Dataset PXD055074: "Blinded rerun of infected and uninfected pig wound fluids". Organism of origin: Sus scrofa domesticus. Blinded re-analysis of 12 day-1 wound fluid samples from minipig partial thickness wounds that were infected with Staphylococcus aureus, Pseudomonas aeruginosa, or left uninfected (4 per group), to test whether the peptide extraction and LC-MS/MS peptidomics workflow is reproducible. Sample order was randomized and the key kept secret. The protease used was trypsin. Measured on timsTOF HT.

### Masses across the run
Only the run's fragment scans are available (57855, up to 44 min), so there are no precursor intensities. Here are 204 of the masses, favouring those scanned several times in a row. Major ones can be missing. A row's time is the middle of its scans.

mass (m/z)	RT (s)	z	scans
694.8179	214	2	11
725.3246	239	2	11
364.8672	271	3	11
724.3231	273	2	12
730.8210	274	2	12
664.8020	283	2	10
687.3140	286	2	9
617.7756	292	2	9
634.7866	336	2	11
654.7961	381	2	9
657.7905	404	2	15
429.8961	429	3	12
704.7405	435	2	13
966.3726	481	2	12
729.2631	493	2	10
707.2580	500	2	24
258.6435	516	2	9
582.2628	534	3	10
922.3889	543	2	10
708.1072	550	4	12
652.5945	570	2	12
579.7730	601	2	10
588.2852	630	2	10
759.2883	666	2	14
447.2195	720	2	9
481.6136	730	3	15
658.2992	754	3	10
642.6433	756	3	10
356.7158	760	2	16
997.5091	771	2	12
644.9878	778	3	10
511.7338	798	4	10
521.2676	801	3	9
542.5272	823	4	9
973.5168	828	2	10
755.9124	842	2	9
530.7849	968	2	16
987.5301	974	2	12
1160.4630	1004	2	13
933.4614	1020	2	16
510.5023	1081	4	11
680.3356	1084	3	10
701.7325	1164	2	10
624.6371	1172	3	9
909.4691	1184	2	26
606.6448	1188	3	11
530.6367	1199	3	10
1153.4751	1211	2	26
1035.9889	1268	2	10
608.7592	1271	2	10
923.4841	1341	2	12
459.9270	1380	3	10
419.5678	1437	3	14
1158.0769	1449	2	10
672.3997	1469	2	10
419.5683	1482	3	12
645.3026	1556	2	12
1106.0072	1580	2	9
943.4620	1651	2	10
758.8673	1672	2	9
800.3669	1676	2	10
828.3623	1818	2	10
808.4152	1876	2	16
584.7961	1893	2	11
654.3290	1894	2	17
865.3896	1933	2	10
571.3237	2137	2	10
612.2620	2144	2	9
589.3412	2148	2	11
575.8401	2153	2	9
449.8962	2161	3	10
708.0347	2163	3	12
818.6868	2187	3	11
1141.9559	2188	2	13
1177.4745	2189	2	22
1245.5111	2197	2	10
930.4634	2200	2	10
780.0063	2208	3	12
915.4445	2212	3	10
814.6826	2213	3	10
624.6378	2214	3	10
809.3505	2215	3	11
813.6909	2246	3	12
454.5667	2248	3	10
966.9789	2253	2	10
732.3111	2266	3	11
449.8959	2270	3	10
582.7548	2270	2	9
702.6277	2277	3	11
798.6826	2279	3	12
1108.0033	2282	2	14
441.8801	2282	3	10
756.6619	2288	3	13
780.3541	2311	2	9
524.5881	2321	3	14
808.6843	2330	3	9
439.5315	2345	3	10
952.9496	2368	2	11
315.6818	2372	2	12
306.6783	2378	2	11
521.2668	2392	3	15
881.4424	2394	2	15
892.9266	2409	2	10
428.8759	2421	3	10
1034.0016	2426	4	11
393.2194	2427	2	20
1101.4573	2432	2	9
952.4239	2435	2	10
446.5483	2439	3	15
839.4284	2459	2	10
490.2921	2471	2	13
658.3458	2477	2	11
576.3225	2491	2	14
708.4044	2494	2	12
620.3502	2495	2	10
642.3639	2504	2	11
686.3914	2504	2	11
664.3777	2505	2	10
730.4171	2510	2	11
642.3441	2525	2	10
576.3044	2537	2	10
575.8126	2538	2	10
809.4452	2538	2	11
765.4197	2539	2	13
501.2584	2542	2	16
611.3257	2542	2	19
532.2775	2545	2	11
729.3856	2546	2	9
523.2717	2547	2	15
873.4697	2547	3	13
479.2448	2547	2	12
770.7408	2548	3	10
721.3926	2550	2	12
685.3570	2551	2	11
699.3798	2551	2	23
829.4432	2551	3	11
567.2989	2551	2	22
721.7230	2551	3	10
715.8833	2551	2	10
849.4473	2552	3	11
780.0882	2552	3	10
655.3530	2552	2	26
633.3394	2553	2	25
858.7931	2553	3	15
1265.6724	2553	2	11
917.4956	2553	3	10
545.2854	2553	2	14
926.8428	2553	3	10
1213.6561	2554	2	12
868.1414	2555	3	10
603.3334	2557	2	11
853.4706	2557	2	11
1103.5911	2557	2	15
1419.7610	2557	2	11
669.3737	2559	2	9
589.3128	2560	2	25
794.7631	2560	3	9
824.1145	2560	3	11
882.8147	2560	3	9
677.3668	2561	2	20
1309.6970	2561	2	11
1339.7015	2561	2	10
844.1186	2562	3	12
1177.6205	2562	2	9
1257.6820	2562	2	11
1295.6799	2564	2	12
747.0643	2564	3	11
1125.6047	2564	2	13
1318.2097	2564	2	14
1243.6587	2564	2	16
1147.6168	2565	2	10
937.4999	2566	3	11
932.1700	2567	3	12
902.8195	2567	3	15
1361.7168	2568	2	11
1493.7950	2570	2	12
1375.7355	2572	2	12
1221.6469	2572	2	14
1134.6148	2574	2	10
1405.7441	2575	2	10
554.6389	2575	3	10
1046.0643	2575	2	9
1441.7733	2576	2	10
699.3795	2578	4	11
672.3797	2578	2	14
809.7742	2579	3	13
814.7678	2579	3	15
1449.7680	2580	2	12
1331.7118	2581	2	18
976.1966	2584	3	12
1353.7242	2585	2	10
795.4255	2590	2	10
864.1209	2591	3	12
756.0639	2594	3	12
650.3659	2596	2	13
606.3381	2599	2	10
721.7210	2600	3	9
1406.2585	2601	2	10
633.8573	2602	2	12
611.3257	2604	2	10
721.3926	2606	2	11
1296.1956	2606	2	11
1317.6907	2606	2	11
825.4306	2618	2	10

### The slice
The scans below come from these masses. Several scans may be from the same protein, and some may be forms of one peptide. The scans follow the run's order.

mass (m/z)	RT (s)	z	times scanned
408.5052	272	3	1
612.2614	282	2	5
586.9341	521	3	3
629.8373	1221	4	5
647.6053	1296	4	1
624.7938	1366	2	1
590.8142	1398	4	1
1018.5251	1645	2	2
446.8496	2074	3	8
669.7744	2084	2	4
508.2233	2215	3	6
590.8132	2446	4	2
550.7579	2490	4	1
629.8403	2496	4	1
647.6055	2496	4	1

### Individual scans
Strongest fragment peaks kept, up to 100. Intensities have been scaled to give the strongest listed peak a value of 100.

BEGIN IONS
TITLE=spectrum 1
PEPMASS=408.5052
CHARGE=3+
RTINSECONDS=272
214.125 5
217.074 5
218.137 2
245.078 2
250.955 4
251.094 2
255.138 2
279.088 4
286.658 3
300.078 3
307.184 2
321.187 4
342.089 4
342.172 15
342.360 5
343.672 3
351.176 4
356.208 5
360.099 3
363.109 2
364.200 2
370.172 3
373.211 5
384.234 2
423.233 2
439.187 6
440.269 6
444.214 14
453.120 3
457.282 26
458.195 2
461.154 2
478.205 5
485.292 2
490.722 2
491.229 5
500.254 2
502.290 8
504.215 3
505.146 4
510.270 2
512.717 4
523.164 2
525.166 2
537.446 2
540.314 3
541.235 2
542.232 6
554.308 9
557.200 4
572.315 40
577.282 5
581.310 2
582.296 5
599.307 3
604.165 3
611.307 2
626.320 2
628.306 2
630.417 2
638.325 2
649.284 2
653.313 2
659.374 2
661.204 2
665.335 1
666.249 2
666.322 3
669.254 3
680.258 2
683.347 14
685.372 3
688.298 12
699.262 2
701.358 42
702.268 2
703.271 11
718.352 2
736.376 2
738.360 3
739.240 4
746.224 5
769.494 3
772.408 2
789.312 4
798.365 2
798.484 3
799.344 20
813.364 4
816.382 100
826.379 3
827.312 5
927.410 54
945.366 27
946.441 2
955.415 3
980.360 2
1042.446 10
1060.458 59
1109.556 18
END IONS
Ions assigned: 457.28 (y4); 572.32 (y5); 286.66 (y5 2+); 701.36 (y6); 351.18 (y6 2+); 816.38 (y7); 1060.46 (y9); 523.16 (b4); 980.36 (b8); 440.27 (y4-NH3); 554.31 (y5-H2O); 683.35 (y6-H2O); 342.17 (y6-H2O 2+); 798.37 (y7-H2O); 799.34 (y7-NH3); 927.41 (y8-H2O); 1042.45 (y9-H2O); 245.08 (int DE); 458.20 (int EDGR)
Call: YDEDEDGRPK (98%)

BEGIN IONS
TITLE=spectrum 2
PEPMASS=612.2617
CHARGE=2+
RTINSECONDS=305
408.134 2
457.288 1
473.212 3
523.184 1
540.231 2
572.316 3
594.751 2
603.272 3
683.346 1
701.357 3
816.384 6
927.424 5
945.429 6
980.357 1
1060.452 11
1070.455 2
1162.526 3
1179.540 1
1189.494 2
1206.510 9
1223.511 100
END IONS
The same neutral mass as scan 1, in a different charge state. The peaks in common include that scan's b8, y4, y5, y6, y7 and y9.
Ions assigned: 457.29 (y4); 572.32 (y5); 701.36 (y6); 816.38 (y7); 945.43 (y8); 473.21 (y8 2+); 1060.45 (y9); 980.36 (b8); 683.35 (y6-H2O); 927.42 (y8-H2O); 1223.51 (precursor)
Call: YDEDEDGRPK (99%)

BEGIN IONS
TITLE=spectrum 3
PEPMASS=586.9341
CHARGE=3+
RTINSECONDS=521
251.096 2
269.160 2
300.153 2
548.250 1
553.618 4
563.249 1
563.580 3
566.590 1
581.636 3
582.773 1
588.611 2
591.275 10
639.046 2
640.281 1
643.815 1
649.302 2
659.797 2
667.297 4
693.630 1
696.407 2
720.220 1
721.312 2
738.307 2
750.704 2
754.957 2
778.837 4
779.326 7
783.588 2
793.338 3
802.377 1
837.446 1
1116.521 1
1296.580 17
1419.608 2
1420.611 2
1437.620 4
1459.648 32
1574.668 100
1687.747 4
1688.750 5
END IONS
Ions assigned: 591.28 (y10 2+); 1296.58 (y11); 1459.65 (y12); 1574.67 (y13); 1687.75 (y14); 300.15 (b3); 802.38 (b14 2+); 582.77 (y10-NH3 2+); 640.28 (y11-NH3 2+); 721.31 (y12-H2O 2+); 778.84 (y13-H2O 2+); 779.33 (y13-NH3 2+); 1688.75 (y14 13C)
Call: AIDYDEDEDGRPKVH (50%)

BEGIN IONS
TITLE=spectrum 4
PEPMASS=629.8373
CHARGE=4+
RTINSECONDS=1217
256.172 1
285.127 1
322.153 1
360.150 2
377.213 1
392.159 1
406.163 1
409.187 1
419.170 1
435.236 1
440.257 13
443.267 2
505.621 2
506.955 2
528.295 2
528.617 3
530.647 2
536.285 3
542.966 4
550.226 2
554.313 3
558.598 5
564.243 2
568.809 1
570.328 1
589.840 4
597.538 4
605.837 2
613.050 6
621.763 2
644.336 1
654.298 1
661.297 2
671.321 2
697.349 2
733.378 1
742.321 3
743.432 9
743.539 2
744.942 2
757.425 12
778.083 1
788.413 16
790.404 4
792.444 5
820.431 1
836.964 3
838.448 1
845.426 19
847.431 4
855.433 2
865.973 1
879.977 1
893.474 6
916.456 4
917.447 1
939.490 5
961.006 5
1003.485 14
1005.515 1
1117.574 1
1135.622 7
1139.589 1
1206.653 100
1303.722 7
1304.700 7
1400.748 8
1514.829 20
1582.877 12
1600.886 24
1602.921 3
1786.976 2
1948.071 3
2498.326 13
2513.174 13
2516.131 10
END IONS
Ions assigned: 440.26 (y4); 788.41 (y7); 845.43 (y8); 916.46 (y9); 1003.49 (y10); 939.49 (b8); 1135.62 (b10); 1206.65 (b11); 1303.72 (b12); 435.24 (b12 3+); 1400.75 (b13); 757.43 (b14 2+); 1600.89 (b15); 893.47 (b18 2+); 1582.88 (b15-H2O); 792.44 (b15-NH3 2+)
Call: REEAPSLRPVAPPISAGGYQPRPA (90%)

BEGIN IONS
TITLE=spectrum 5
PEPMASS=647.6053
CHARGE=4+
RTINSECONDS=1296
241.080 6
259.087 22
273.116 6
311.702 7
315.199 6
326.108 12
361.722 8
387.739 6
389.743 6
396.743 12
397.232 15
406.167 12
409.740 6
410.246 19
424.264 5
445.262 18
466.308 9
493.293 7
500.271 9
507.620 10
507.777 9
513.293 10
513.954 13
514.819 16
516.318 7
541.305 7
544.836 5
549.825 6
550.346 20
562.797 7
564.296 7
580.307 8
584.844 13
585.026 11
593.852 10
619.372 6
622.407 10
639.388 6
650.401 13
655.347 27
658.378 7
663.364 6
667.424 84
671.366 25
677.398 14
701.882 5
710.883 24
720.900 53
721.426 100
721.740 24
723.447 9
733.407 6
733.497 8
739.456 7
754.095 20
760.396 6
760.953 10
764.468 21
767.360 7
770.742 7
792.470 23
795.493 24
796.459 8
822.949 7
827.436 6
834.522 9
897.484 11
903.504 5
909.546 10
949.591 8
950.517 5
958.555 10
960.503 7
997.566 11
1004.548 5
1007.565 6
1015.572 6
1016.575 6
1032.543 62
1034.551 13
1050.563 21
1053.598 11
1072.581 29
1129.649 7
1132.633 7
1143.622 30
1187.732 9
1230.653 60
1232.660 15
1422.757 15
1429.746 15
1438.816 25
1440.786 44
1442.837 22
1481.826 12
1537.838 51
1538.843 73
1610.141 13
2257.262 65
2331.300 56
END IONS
Ions assigned: 667.42 (y6); 795.49 (y7); 958.56 (y8); 1015.57 (y9); 1072.58 (y10); 1143.62 (y11); 1230.65 (y12); 1440.79 (y14); 720.90 (y14 2+); 1537.84 (y15); 513.29 (y15 3+); 1129.65 (y22 2+); 1050.56 (b10); 650.40 (y6-NH3); 663.36 (y13-H2O 2+); 1422.76 (y14-H2O); 241.08 (b2-H2O); 1032.54 (b10-H2O); 424.26 (int RPVA); 550.35 (int PRPAK); 1016.58 (y9 13C); 1538.84 (y15 13C)
Call: EEAPSLRPVAPPISAGGYQPRPAKV (90%)

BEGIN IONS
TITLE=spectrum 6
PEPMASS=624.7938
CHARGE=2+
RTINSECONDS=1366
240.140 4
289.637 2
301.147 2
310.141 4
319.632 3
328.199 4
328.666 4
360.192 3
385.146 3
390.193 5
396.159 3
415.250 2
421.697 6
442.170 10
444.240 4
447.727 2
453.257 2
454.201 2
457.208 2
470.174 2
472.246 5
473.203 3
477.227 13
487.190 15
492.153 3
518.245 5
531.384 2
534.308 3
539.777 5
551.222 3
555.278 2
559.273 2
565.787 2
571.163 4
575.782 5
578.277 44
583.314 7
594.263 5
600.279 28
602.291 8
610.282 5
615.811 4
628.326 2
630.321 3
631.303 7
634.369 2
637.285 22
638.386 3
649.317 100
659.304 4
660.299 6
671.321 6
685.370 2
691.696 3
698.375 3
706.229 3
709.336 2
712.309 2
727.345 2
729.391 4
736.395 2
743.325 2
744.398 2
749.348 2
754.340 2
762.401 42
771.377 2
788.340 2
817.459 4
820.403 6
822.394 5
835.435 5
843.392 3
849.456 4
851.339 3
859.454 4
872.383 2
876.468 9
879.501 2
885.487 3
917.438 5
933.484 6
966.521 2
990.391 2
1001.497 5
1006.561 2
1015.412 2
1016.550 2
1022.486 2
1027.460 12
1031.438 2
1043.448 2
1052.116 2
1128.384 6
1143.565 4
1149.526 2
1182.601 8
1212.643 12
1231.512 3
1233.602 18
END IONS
Ions assigned: 390.19 (y4); 477.23 (y5); 578.28 (y6); 289.64 (y6 2+); 649.32 (y7); 762.40 (y8); 487.19 (b5); 600.28 (b6); 671.32 (b7); 301.15 (y3-H2O); 631.30 (y7-H2O); 744.40 (y8-H2O); 470.17 (b5-NH3); 754.34 (b8-H2O); 1027.46 (b11-H2O)
Call: (-17.03)-QGFGNIATSADGK (90%)

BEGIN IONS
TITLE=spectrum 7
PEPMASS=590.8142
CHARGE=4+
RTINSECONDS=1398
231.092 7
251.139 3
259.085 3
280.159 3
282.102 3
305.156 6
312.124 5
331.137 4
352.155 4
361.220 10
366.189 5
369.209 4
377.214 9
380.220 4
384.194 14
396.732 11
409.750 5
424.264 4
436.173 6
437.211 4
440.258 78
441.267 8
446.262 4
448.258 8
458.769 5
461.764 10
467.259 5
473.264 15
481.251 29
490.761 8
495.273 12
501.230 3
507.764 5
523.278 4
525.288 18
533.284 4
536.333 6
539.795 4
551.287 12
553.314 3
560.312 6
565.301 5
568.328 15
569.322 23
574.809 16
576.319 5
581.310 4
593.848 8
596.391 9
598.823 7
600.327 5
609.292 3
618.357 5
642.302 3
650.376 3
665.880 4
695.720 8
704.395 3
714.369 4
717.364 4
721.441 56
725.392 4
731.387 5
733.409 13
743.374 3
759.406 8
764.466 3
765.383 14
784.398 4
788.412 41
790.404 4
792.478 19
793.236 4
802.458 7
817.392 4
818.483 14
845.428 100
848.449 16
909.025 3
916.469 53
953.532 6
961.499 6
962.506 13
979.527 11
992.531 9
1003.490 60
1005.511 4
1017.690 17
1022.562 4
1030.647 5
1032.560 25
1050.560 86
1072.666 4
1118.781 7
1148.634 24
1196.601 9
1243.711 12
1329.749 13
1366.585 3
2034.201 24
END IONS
Relative to scan 4, this peptide measures about 156.09 Da lighter. Shared peaks include scan 4's y4, y7, y8, y9 and y10. Shifted by that mass: that scan's b10 to 979.53 (b9 here), b11 to 1050.56 (b10 here).
Ions assigned: 440.26 (y4); 568.33 (y5); 731.39 (y6); 366.19 (y6 2+); 788.41 (y7); 845.43 (y8); 916.47 (y9); 1003.49 (y10); 979.53 (b9); 1050.56 (b10); 725.39 (b21 3+); 551.29 (y5-NH3); 714.37 (y6-NH3); 1196.60 (y12-NH3); 312.12 (b3-H2O); 609.29 (b6-H2O); 765.38 (b7-H2O); 961.50 (b9-H2O); 962.51 (b9-NH3); 481.25 (b9-H2O 2+); 1032.56 (b10-H2O); 565.30 (b11-H2O 2+); 1022.56 (a10)
Call: EEAPSLRPVAPPISAGGYQPRPA (90%)

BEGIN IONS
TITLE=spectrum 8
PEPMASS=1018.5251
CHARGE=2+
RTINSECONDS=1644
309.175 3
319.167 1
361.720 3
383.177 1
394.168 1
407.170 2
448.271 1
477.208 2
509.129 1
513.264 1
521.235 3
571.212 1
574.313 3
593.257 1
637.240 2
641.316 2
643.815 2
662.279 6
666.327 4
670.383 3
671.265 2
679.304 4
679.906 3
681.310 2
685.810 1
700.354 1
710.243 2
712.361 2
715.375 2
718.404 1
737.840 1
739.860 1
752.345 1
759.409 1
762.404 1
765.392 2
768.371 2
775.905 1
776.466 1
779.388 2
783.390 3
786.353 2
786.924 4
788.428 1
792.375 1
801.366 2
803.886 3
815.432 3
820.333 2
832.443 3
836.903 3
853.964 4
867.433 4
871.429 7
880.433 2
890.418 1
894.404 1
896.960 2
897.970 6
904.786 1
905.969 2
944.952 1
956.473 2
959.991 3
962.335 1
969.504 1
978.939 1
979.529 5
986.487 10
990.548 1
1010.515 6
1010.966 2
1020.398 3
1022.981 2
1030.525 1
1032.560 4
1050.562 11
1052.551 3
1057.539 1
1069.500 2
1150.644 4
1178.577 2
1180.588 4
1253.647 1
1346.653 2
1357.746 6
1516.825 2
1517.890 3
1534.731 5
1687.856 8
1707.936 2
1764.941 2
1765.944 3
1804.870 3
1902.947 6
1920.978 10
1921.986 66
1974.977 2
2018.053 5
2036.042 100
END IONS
Compared with scan 7, this peptide measures about 324.19 Da lighter. Recurring here: scan 7's b9 and b10. Moved by the same mass: scan 7's y8 to 521.24 (y5 here), y10 to 679.30 (y7 here).
Ions assigned: 521.24 (y5); 679.30 (y7); 792.38 (y8); 986.49 (y10); 1057.54 (y11); 1253.65 (y13); 853.96 (y17 2+); 783.39 (b7); 979.53 (b9); 1050.56 (b10); 574.31 (b11 2+); 1357.75 (b13); 786.92 (b16 2+); 815.43 (b17 2+); 896.96 (b18 2+); 1920.98 (b19); 662.28 (y7-NH3); 871.43 (y9-H2O); 765.39 (b7-H2O); 1032.56 (b10-H2O); 670.38 (b13-H2O 2+); 1902.95 (b19-H2O); 2036.04 (precursor)
Call: EEAPSLRPVAPPISAGGYQP (99%)

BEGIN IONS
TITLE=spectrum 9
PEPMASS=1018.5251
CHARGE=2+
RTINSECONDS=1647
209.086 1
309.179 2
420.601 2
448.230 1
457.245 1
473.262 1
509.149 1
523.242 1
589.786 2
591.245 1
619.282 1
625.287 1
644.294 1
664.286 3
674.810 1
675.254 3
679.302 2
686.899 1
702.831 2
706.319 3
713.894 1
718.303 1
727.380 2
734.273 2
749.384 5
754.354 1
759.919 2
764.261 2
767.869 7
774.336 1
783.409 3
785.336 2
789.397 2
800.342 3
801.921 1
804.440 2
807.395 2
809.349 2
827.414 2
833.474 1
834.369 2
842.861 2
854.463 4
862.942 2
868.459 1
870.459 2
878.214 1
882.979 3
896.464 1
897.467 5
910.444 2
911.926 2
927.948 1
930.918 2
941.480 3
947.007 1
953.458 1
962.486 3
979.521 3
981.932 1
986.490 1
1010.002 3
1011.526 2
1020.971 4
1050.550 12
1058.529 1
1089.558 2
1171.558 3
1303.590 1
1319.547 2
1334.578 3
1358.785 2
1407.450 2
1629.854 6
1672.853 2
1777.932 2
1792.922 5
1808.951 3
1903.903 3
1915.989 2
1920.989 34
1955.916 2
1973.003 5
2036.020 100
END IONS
Same precursor as scan 8 and at about the same time. Shared peaks include scan 8's b9, b10, b19, y7 and y10.
Ions assigned: 679.30 (y7); 986.49 (y10); 1777.93 (y18); 783.41 (b7); 979.52 (b9); 1050.55 (b10); 1629.85 (b17); 1792.92 (b18); 1920.99 (b19); 962.49 (b9-NH3); 713.89 (b14-H2O 2+); 1010.00 (precursor-NH3 2+)
Call: EEAPSLRPVAPPISAGGYQP (75%)

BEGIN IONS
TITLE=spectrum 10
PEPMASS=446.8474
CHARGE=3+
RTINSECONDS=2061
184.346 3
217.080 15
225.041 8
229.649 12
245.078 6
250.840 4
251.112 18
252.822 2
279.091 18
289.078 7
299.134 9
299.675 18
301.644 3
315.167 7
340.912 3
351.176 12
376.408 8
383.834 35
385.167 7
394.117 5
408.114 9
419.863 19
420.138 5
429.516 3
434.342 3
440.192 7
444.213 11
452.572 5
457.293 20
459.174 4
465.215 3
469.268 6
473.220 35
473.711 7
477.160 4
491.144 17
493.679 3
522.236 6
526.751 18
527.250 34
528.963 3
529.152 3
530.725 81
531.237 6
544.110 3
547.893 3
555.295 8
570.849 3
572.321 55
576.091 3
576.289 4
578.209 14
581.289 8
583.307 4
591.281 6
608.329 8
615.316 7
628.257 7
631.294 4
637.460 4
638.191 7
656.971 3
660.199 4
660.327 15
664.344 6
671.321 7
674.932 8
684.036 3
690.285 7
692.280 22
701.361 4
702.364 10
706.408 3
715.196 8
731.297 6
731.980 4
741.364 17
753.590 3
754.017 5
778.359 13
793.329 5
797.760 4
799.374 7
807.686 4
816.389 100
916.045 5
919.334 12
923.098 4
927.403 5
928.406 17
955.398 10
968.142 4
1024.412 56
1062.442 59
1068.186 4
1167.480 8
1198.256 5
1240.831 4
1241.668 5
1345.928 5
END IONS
Against scan 2, this peptide measures about 115.01 Da heavier. Shared peaks include scan 2's y4, y5, y6, y7 and y8 2+.
Ions assigned: 457.29 (y4); 572.32 (y5); 701.36 (y6); 351.18 (y6 2+); 816.39 (y7); 473.22 (y8 2+); 530.73 (y9 2+); 394.12 (b3); 638.19 (b5); 555.30 (y5-NH3); 799.37 (y7-NH3); 927.40 (y8-H2O); 928.41 (y8-NH3)
Call: DYDEDEDGRPK (98%)

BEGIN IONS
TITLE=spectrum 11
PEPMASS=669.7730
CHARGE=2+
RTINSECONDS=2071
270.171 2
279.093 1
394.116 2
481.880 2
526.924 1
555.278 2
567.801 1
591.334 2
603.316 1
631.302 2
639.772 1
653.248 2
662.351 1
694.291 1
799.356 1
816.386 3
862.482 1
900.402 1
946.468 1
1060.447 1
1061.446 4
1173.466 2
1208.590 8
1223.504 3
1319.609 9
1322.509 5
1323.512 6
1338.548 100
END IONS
Ions assigned: 816.39 (y7); 1060.45 (y9); 1223.50 (y10); 279.09 (b2); 555.28 (y5-NH3); 799.36 (y7-NH3); 1338.55 (precursor)
Call: DYDEDEDGRPK (60%)

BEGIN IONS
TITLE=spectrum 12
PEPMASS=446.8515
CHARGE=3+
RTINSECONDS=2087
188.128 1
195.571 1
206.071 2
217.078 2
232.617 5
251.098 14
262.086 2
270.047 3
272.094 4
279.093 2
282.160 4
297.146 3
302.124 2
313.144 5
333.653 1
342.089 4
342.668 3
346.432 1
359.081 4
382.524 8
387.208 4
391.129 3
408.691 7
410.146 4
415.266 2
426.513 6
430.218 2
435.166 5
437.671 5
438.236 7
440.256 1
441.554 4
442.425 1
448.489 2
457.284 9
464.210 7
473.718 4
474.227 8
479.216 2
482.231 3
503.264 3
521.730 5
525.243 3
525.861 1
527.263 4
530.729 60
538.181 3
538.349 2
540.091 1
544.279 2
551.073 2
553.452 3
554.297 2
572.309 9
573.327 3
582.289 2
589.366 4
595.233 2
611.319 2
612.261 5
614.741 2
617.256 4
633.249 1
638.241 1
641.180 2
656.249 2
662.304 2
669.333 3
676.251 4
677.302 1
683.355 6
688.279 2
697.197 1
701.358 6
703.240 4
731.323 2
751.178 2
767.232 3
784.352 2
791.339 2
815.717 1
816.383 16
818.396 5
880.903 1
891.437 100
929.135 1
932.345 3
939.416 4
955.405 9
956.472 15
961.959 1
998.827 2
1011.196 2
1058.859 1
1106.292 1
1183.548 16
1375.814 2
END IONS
Same precursor as scan 10 and at about the same time. The peaks in common include that scan's y4, y5, y6, y7 and y9 2+.
Ions assigned: 457.28 (y4); 572.31 (y5); 701.36 (y6); 816.38 (y7); 408.69 (y7 2+); 530.73 (y9 2+); 612.26 (y10 2+); 279.09 (b2); 767.23 (b6); 440.26 (y4-NH3); 554.30 (y5-H2O); 683.36 (y6-H2O); 342.67 (y6-NH3 2+); 464.21 (y8-H2O 2+); 521.73 (y9-H2O 2+); 251.10 (a2)
Call: DYDEDEDGRPK (99%)

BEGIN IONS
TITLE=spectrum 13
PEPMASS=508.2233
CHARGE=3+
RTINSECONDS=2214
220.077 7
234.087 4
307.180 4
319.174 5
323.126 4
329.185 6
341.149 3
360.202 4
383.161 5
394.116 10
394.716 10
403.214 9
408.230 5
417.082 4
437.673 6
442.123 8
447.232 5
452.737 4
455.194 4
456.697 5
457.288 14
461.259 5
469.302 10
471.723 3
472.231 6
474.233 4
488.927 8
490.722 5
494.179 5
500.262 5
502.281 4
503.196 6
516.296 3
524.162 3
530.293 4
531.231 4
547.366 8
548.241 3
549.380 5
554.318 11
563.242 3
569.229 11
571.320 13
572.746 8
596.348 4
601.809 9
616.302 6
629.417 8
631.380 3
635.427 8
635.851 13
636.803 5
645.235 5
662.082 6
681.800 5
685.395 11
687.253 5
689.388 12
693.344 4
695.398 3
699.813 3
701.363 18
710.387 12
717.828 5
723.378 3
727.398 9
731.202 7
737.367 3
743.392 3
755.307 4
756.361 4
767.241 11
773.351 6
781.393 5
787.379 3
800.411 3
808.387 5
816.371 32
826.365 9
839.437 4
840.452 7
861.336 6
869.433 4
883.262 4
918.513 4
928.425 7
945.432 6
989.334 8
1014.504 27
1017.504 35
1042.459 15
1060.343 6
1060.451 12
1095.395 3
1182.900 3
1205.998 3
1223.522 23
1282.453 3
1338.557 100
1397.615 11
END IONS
Relative to scan 12, this peptide measures about 184.12 Da heavier. Recurring here: that scan's y4, y6 and y7.
Ions assigned: 457.29 (y4); 701.36 (y6); 816.37 (y7); 945.43 (y8); 1060.45 (y9); 1223.52 (y10); 1338.56 (y11); 1042.46 (y9-H2O)
Call: AIDYDEDEDGRPK (98%)

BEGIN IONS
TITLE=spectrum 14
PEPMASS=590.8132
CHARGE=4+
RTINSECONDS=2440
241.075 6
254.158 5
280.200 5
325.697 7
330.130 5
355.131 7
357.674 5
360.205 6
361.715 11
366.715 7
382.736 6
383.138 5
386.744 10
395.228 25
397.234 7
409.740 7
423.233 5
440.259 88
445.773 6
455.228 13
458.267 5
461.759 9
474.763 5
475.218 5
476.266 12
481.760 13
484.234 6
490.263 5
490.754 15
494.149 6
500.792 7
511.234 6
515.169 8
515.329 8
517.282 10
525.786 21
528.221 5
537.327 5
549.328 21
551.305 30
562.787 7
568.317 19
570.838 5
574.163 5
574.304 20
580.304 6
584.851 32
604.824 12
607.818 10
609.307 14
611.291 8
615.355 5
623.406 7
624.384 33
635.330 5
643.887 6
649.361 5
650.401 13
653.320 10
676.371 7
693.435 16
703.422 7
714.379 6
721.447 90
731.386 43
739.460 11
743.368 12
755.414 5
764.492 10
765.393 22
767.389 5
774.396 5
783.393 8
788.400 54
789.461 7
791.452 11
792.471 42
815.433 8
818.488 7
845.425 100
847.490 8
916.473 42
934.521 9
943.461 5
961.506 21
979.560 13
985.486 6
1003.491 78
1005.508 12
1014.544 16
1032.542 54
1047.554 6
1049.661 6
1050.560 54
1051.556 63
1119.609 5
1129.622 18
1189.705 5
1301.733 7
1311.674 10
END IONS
The same precursor as scan 7, but 17 min later. Shared peaks include scan 7's b10, y4, y5, y6, y7, y8, y9 and y10.
Ions assigned: 440.26 (y4); 568.32 (y5); 731.39 (y6); 788.40 (y7); 845.43 (y8); 916.47 (y9); 1003.49 (y10); 330.13 (b3); 783.39 (b7); 490.26 (b9 2+); 1050.56 (b10); 525.79 (b10 2+); 574.30 (b11 2+); 815.43 (b17 2+); 423.23 (y4-NH3); 985.49 (y10-H2O); 765.39 (b7-H2O); 961.51 (b9-H2O); 481.76 (b9-NH3 2+); 1032.54 (b10-H2O); 1129.62 (b11-H2O); 714.38 (b14-NH3 2+); 395.23 (int PPIS); 650.40 (int PSLRPV); 1051.56 (b10 13C)
Call: EEAPSLRPVAPPISAGGYQPRPA (99%)

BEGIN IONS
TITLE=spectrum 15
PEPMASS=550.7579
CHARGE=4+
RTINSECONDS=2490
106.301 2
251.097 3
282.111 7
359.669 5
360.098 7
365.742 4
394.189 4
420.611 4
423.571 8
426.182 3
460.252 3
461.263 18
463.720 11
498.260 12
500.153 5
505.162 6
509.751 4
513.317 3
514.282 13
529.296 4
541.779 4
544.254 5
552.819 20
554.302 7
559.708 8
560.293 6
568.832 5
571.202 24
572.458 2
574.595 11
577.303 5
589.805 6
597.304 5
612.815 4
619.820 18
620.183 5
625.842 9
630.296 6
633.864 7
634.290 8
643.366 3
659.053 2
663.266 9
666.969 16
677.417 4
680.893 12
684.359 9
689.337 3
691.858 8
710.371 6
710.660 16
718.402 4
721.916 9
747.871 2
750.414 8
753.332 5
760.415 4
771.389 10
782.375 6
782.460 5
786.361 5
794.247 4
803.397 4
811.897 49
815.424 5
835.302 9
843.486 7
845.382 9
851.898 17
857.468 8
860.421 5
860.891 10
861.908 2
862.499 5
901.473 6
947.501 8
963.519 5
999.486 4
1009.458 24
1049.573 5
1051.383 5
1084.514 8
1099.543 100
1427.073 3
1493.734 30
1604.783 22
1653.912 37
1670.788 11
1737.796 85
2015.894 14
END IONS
Against scan 13, this peptide measures about 677.35 Da heavier. Shifted by that mass: that scan's y7 to 1493.73 (y13 here), y9 to 1737.80 (y15 here), y11 to 2015.89 (y17 here).
Ions assigned: 460.25 (y4); 597.30 (y5); 461.26 (y8 2+); 1493.73 (y13); 811.90 (y14 2+); 1737.80 (y15); 634.29 (y16 3+); 2015.89 (y17); 1604.78 (y14-H2O); 860.89 (y15-NH3 2+); 360.10 (int DED)
Call: AIDYDEDEDGRPKVHVDAR (65%)

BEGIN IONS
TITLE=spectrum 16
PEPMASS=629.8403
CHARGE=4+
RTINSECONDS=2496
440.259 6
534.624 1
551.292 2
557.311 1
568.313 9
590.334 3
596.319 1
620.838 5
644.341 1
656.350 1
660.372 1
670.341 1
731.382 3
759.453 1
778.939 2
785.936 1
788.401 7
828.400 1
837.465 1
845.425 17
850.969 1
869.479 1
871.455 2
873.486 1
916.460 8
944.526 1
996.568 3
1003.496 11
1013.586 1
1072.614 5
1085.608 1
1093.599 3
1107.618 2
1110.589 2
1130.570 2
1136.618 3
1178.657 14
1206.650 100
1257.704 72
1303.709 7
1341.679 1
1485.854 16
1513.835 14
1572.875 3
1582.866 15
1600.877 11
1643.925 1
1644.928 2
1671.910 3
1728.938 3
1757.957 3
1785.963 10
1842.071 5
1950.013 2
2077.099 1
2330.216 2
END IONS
The same precursor as scan 4, but 21 min later. The peaks in common include that scan's b11, b12, b15, y4, y7, y8, y9 and y10.
Ions assigned: 440.26 (y4); 568.31 (y5); 731.38 (y6); 788.40 (y7); 845.43 (y8); 916.46 (y9); 1003.50 (y10); 1206.65 (b11); 1303.71 (b12); 1513.84 (b14); 1600.88 (b15); 1671.91 (b16); 1728.94 (b17); 1785.96 (b18); 2077.10 (b20); 2330.22 (b22); 551.29 (y5-NH3); 828.40 (y8-NH3); 1582.87 (b15-H2O); 1178.66 (a11); 1485.85 (a14); 1572.88 (a15); 1643.93 (a16); 1757.96 (a18); 1644.93 (a16 13C)
Call: REEAPSLRPVAPPISAGGYQPRPA (90%)

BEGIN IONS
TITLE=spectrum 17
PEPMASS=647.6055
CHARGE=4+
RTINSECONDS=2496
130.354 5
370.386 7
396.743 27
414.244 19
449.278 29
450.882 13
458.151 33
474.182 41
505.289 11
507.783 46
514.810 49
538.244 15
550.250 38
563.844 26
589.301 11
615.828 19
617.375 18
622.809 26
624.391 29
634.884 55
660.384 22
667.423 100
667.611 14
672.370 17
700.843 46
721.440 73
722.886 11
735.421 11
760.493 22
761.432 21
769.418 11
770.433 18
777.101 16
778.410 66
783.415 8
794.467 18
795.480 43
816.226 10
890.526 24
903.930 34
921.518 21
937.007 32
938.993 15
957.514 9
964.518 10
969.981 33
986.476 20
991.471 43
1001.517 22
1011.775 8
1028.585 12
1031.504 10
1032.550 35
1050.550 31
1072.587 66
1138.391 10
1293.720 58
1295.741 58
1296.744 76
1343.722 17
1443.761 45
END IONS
The same precursor as scan 5, but 20 min later. Recurring here: that scan's b10, y6, y7 and y10.
Ions assigned: 667.42 (y6); 795.48 (y7); 1072.59 (y10); 615.83 (y12 2+); 1343.72 (y13); 672.37 (y13 2+); 769.42 (y15 2+); 777.10 (y23 3+); 1050.55 (b10); 722.89 (b14 2+); 1028.59 (y20-H2O 2+); 1032.55 (b10-H2O); 778.41 (b16-NH3 2+)
Call: EEAPSLRPVAPPISAGGYQPRPAKV (90%)

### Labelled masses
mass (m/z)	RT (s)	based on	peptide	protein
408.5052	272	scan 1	YDEDEDGRPK	Fibrinogen beta chain (A0A480TMT6)
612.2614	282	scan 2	YDEDEDGRPK	Fibrinogen beta chain (A0A480TMT6)
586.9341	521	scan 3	AIDYDEDEDGRPKVH (only a guess)	Fibrinogen beta chain (A0A480TMT6), if the peptide is right
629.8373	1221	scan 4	REEAPSLRPVAPPISAGGYQPRPA	Fibrinogen beta chain (A0A480TMT6)
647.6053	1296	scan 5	EEAPSLRPVAPPISAGGYQPRPAKV	Fibrinogen beta chain (A0A480TMT6)
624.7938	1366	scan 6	(-17.03)-QGFGNIATSADGK	Fibrinogen beta chain (A0A480TMT6)
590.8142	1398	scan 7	EEAPSLRPVAPPISAGGYQPRPA	Fibrinogen beta chain (A0A480TMT6)
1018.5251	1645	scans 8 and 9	EEAPSLRPVAPPISAGGYQP	Fibrinogen beta chain (A0A480TMT6)
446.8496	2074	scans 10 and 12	DYDEDEDGRPK	Fibrinogen beta chain (A0A480TMT6)
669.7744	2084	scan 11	DYDEDEDGRPK (uncertain)	Fibrinogen beta chain (A0A480TMT6), if the peptide is right
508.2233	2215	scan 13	AIDYDEDEDGRPK	Fibrinogen beta chain (A0A480TMT6)
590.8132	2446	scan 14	EEAPSLRPVAPPISAGGYQPRPA	Fibrinogen beta chain (A0A480TMT6)
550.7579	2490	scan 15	AIDYDEDEDGRPKVHVDAR (uncertain)	Fibrinogen beta chain (A0A480TMT6), if the peptide is right
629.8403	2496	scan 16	REEAPSLRPVAPPISAGGYQPRPA	Fibrinogen beta chain (A0A480TMT6)
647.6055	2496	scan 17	EEAPSLRPVAPPISAGGYQPRPAKV	Fibrinogen beta chain (A0A480TMT6)

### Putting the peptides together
- Scans 1, 2, 4, 5, 6, 7, 8, 10, 12, 13, 14, 16 and 17: 8 peptides of Fibrinogen beta chain (A0A480TMT6). These scans cover residues 30-42, 57-82 and 305-317 of its 495 residues. Scans 3, 9, 11 and 15 may belong here too.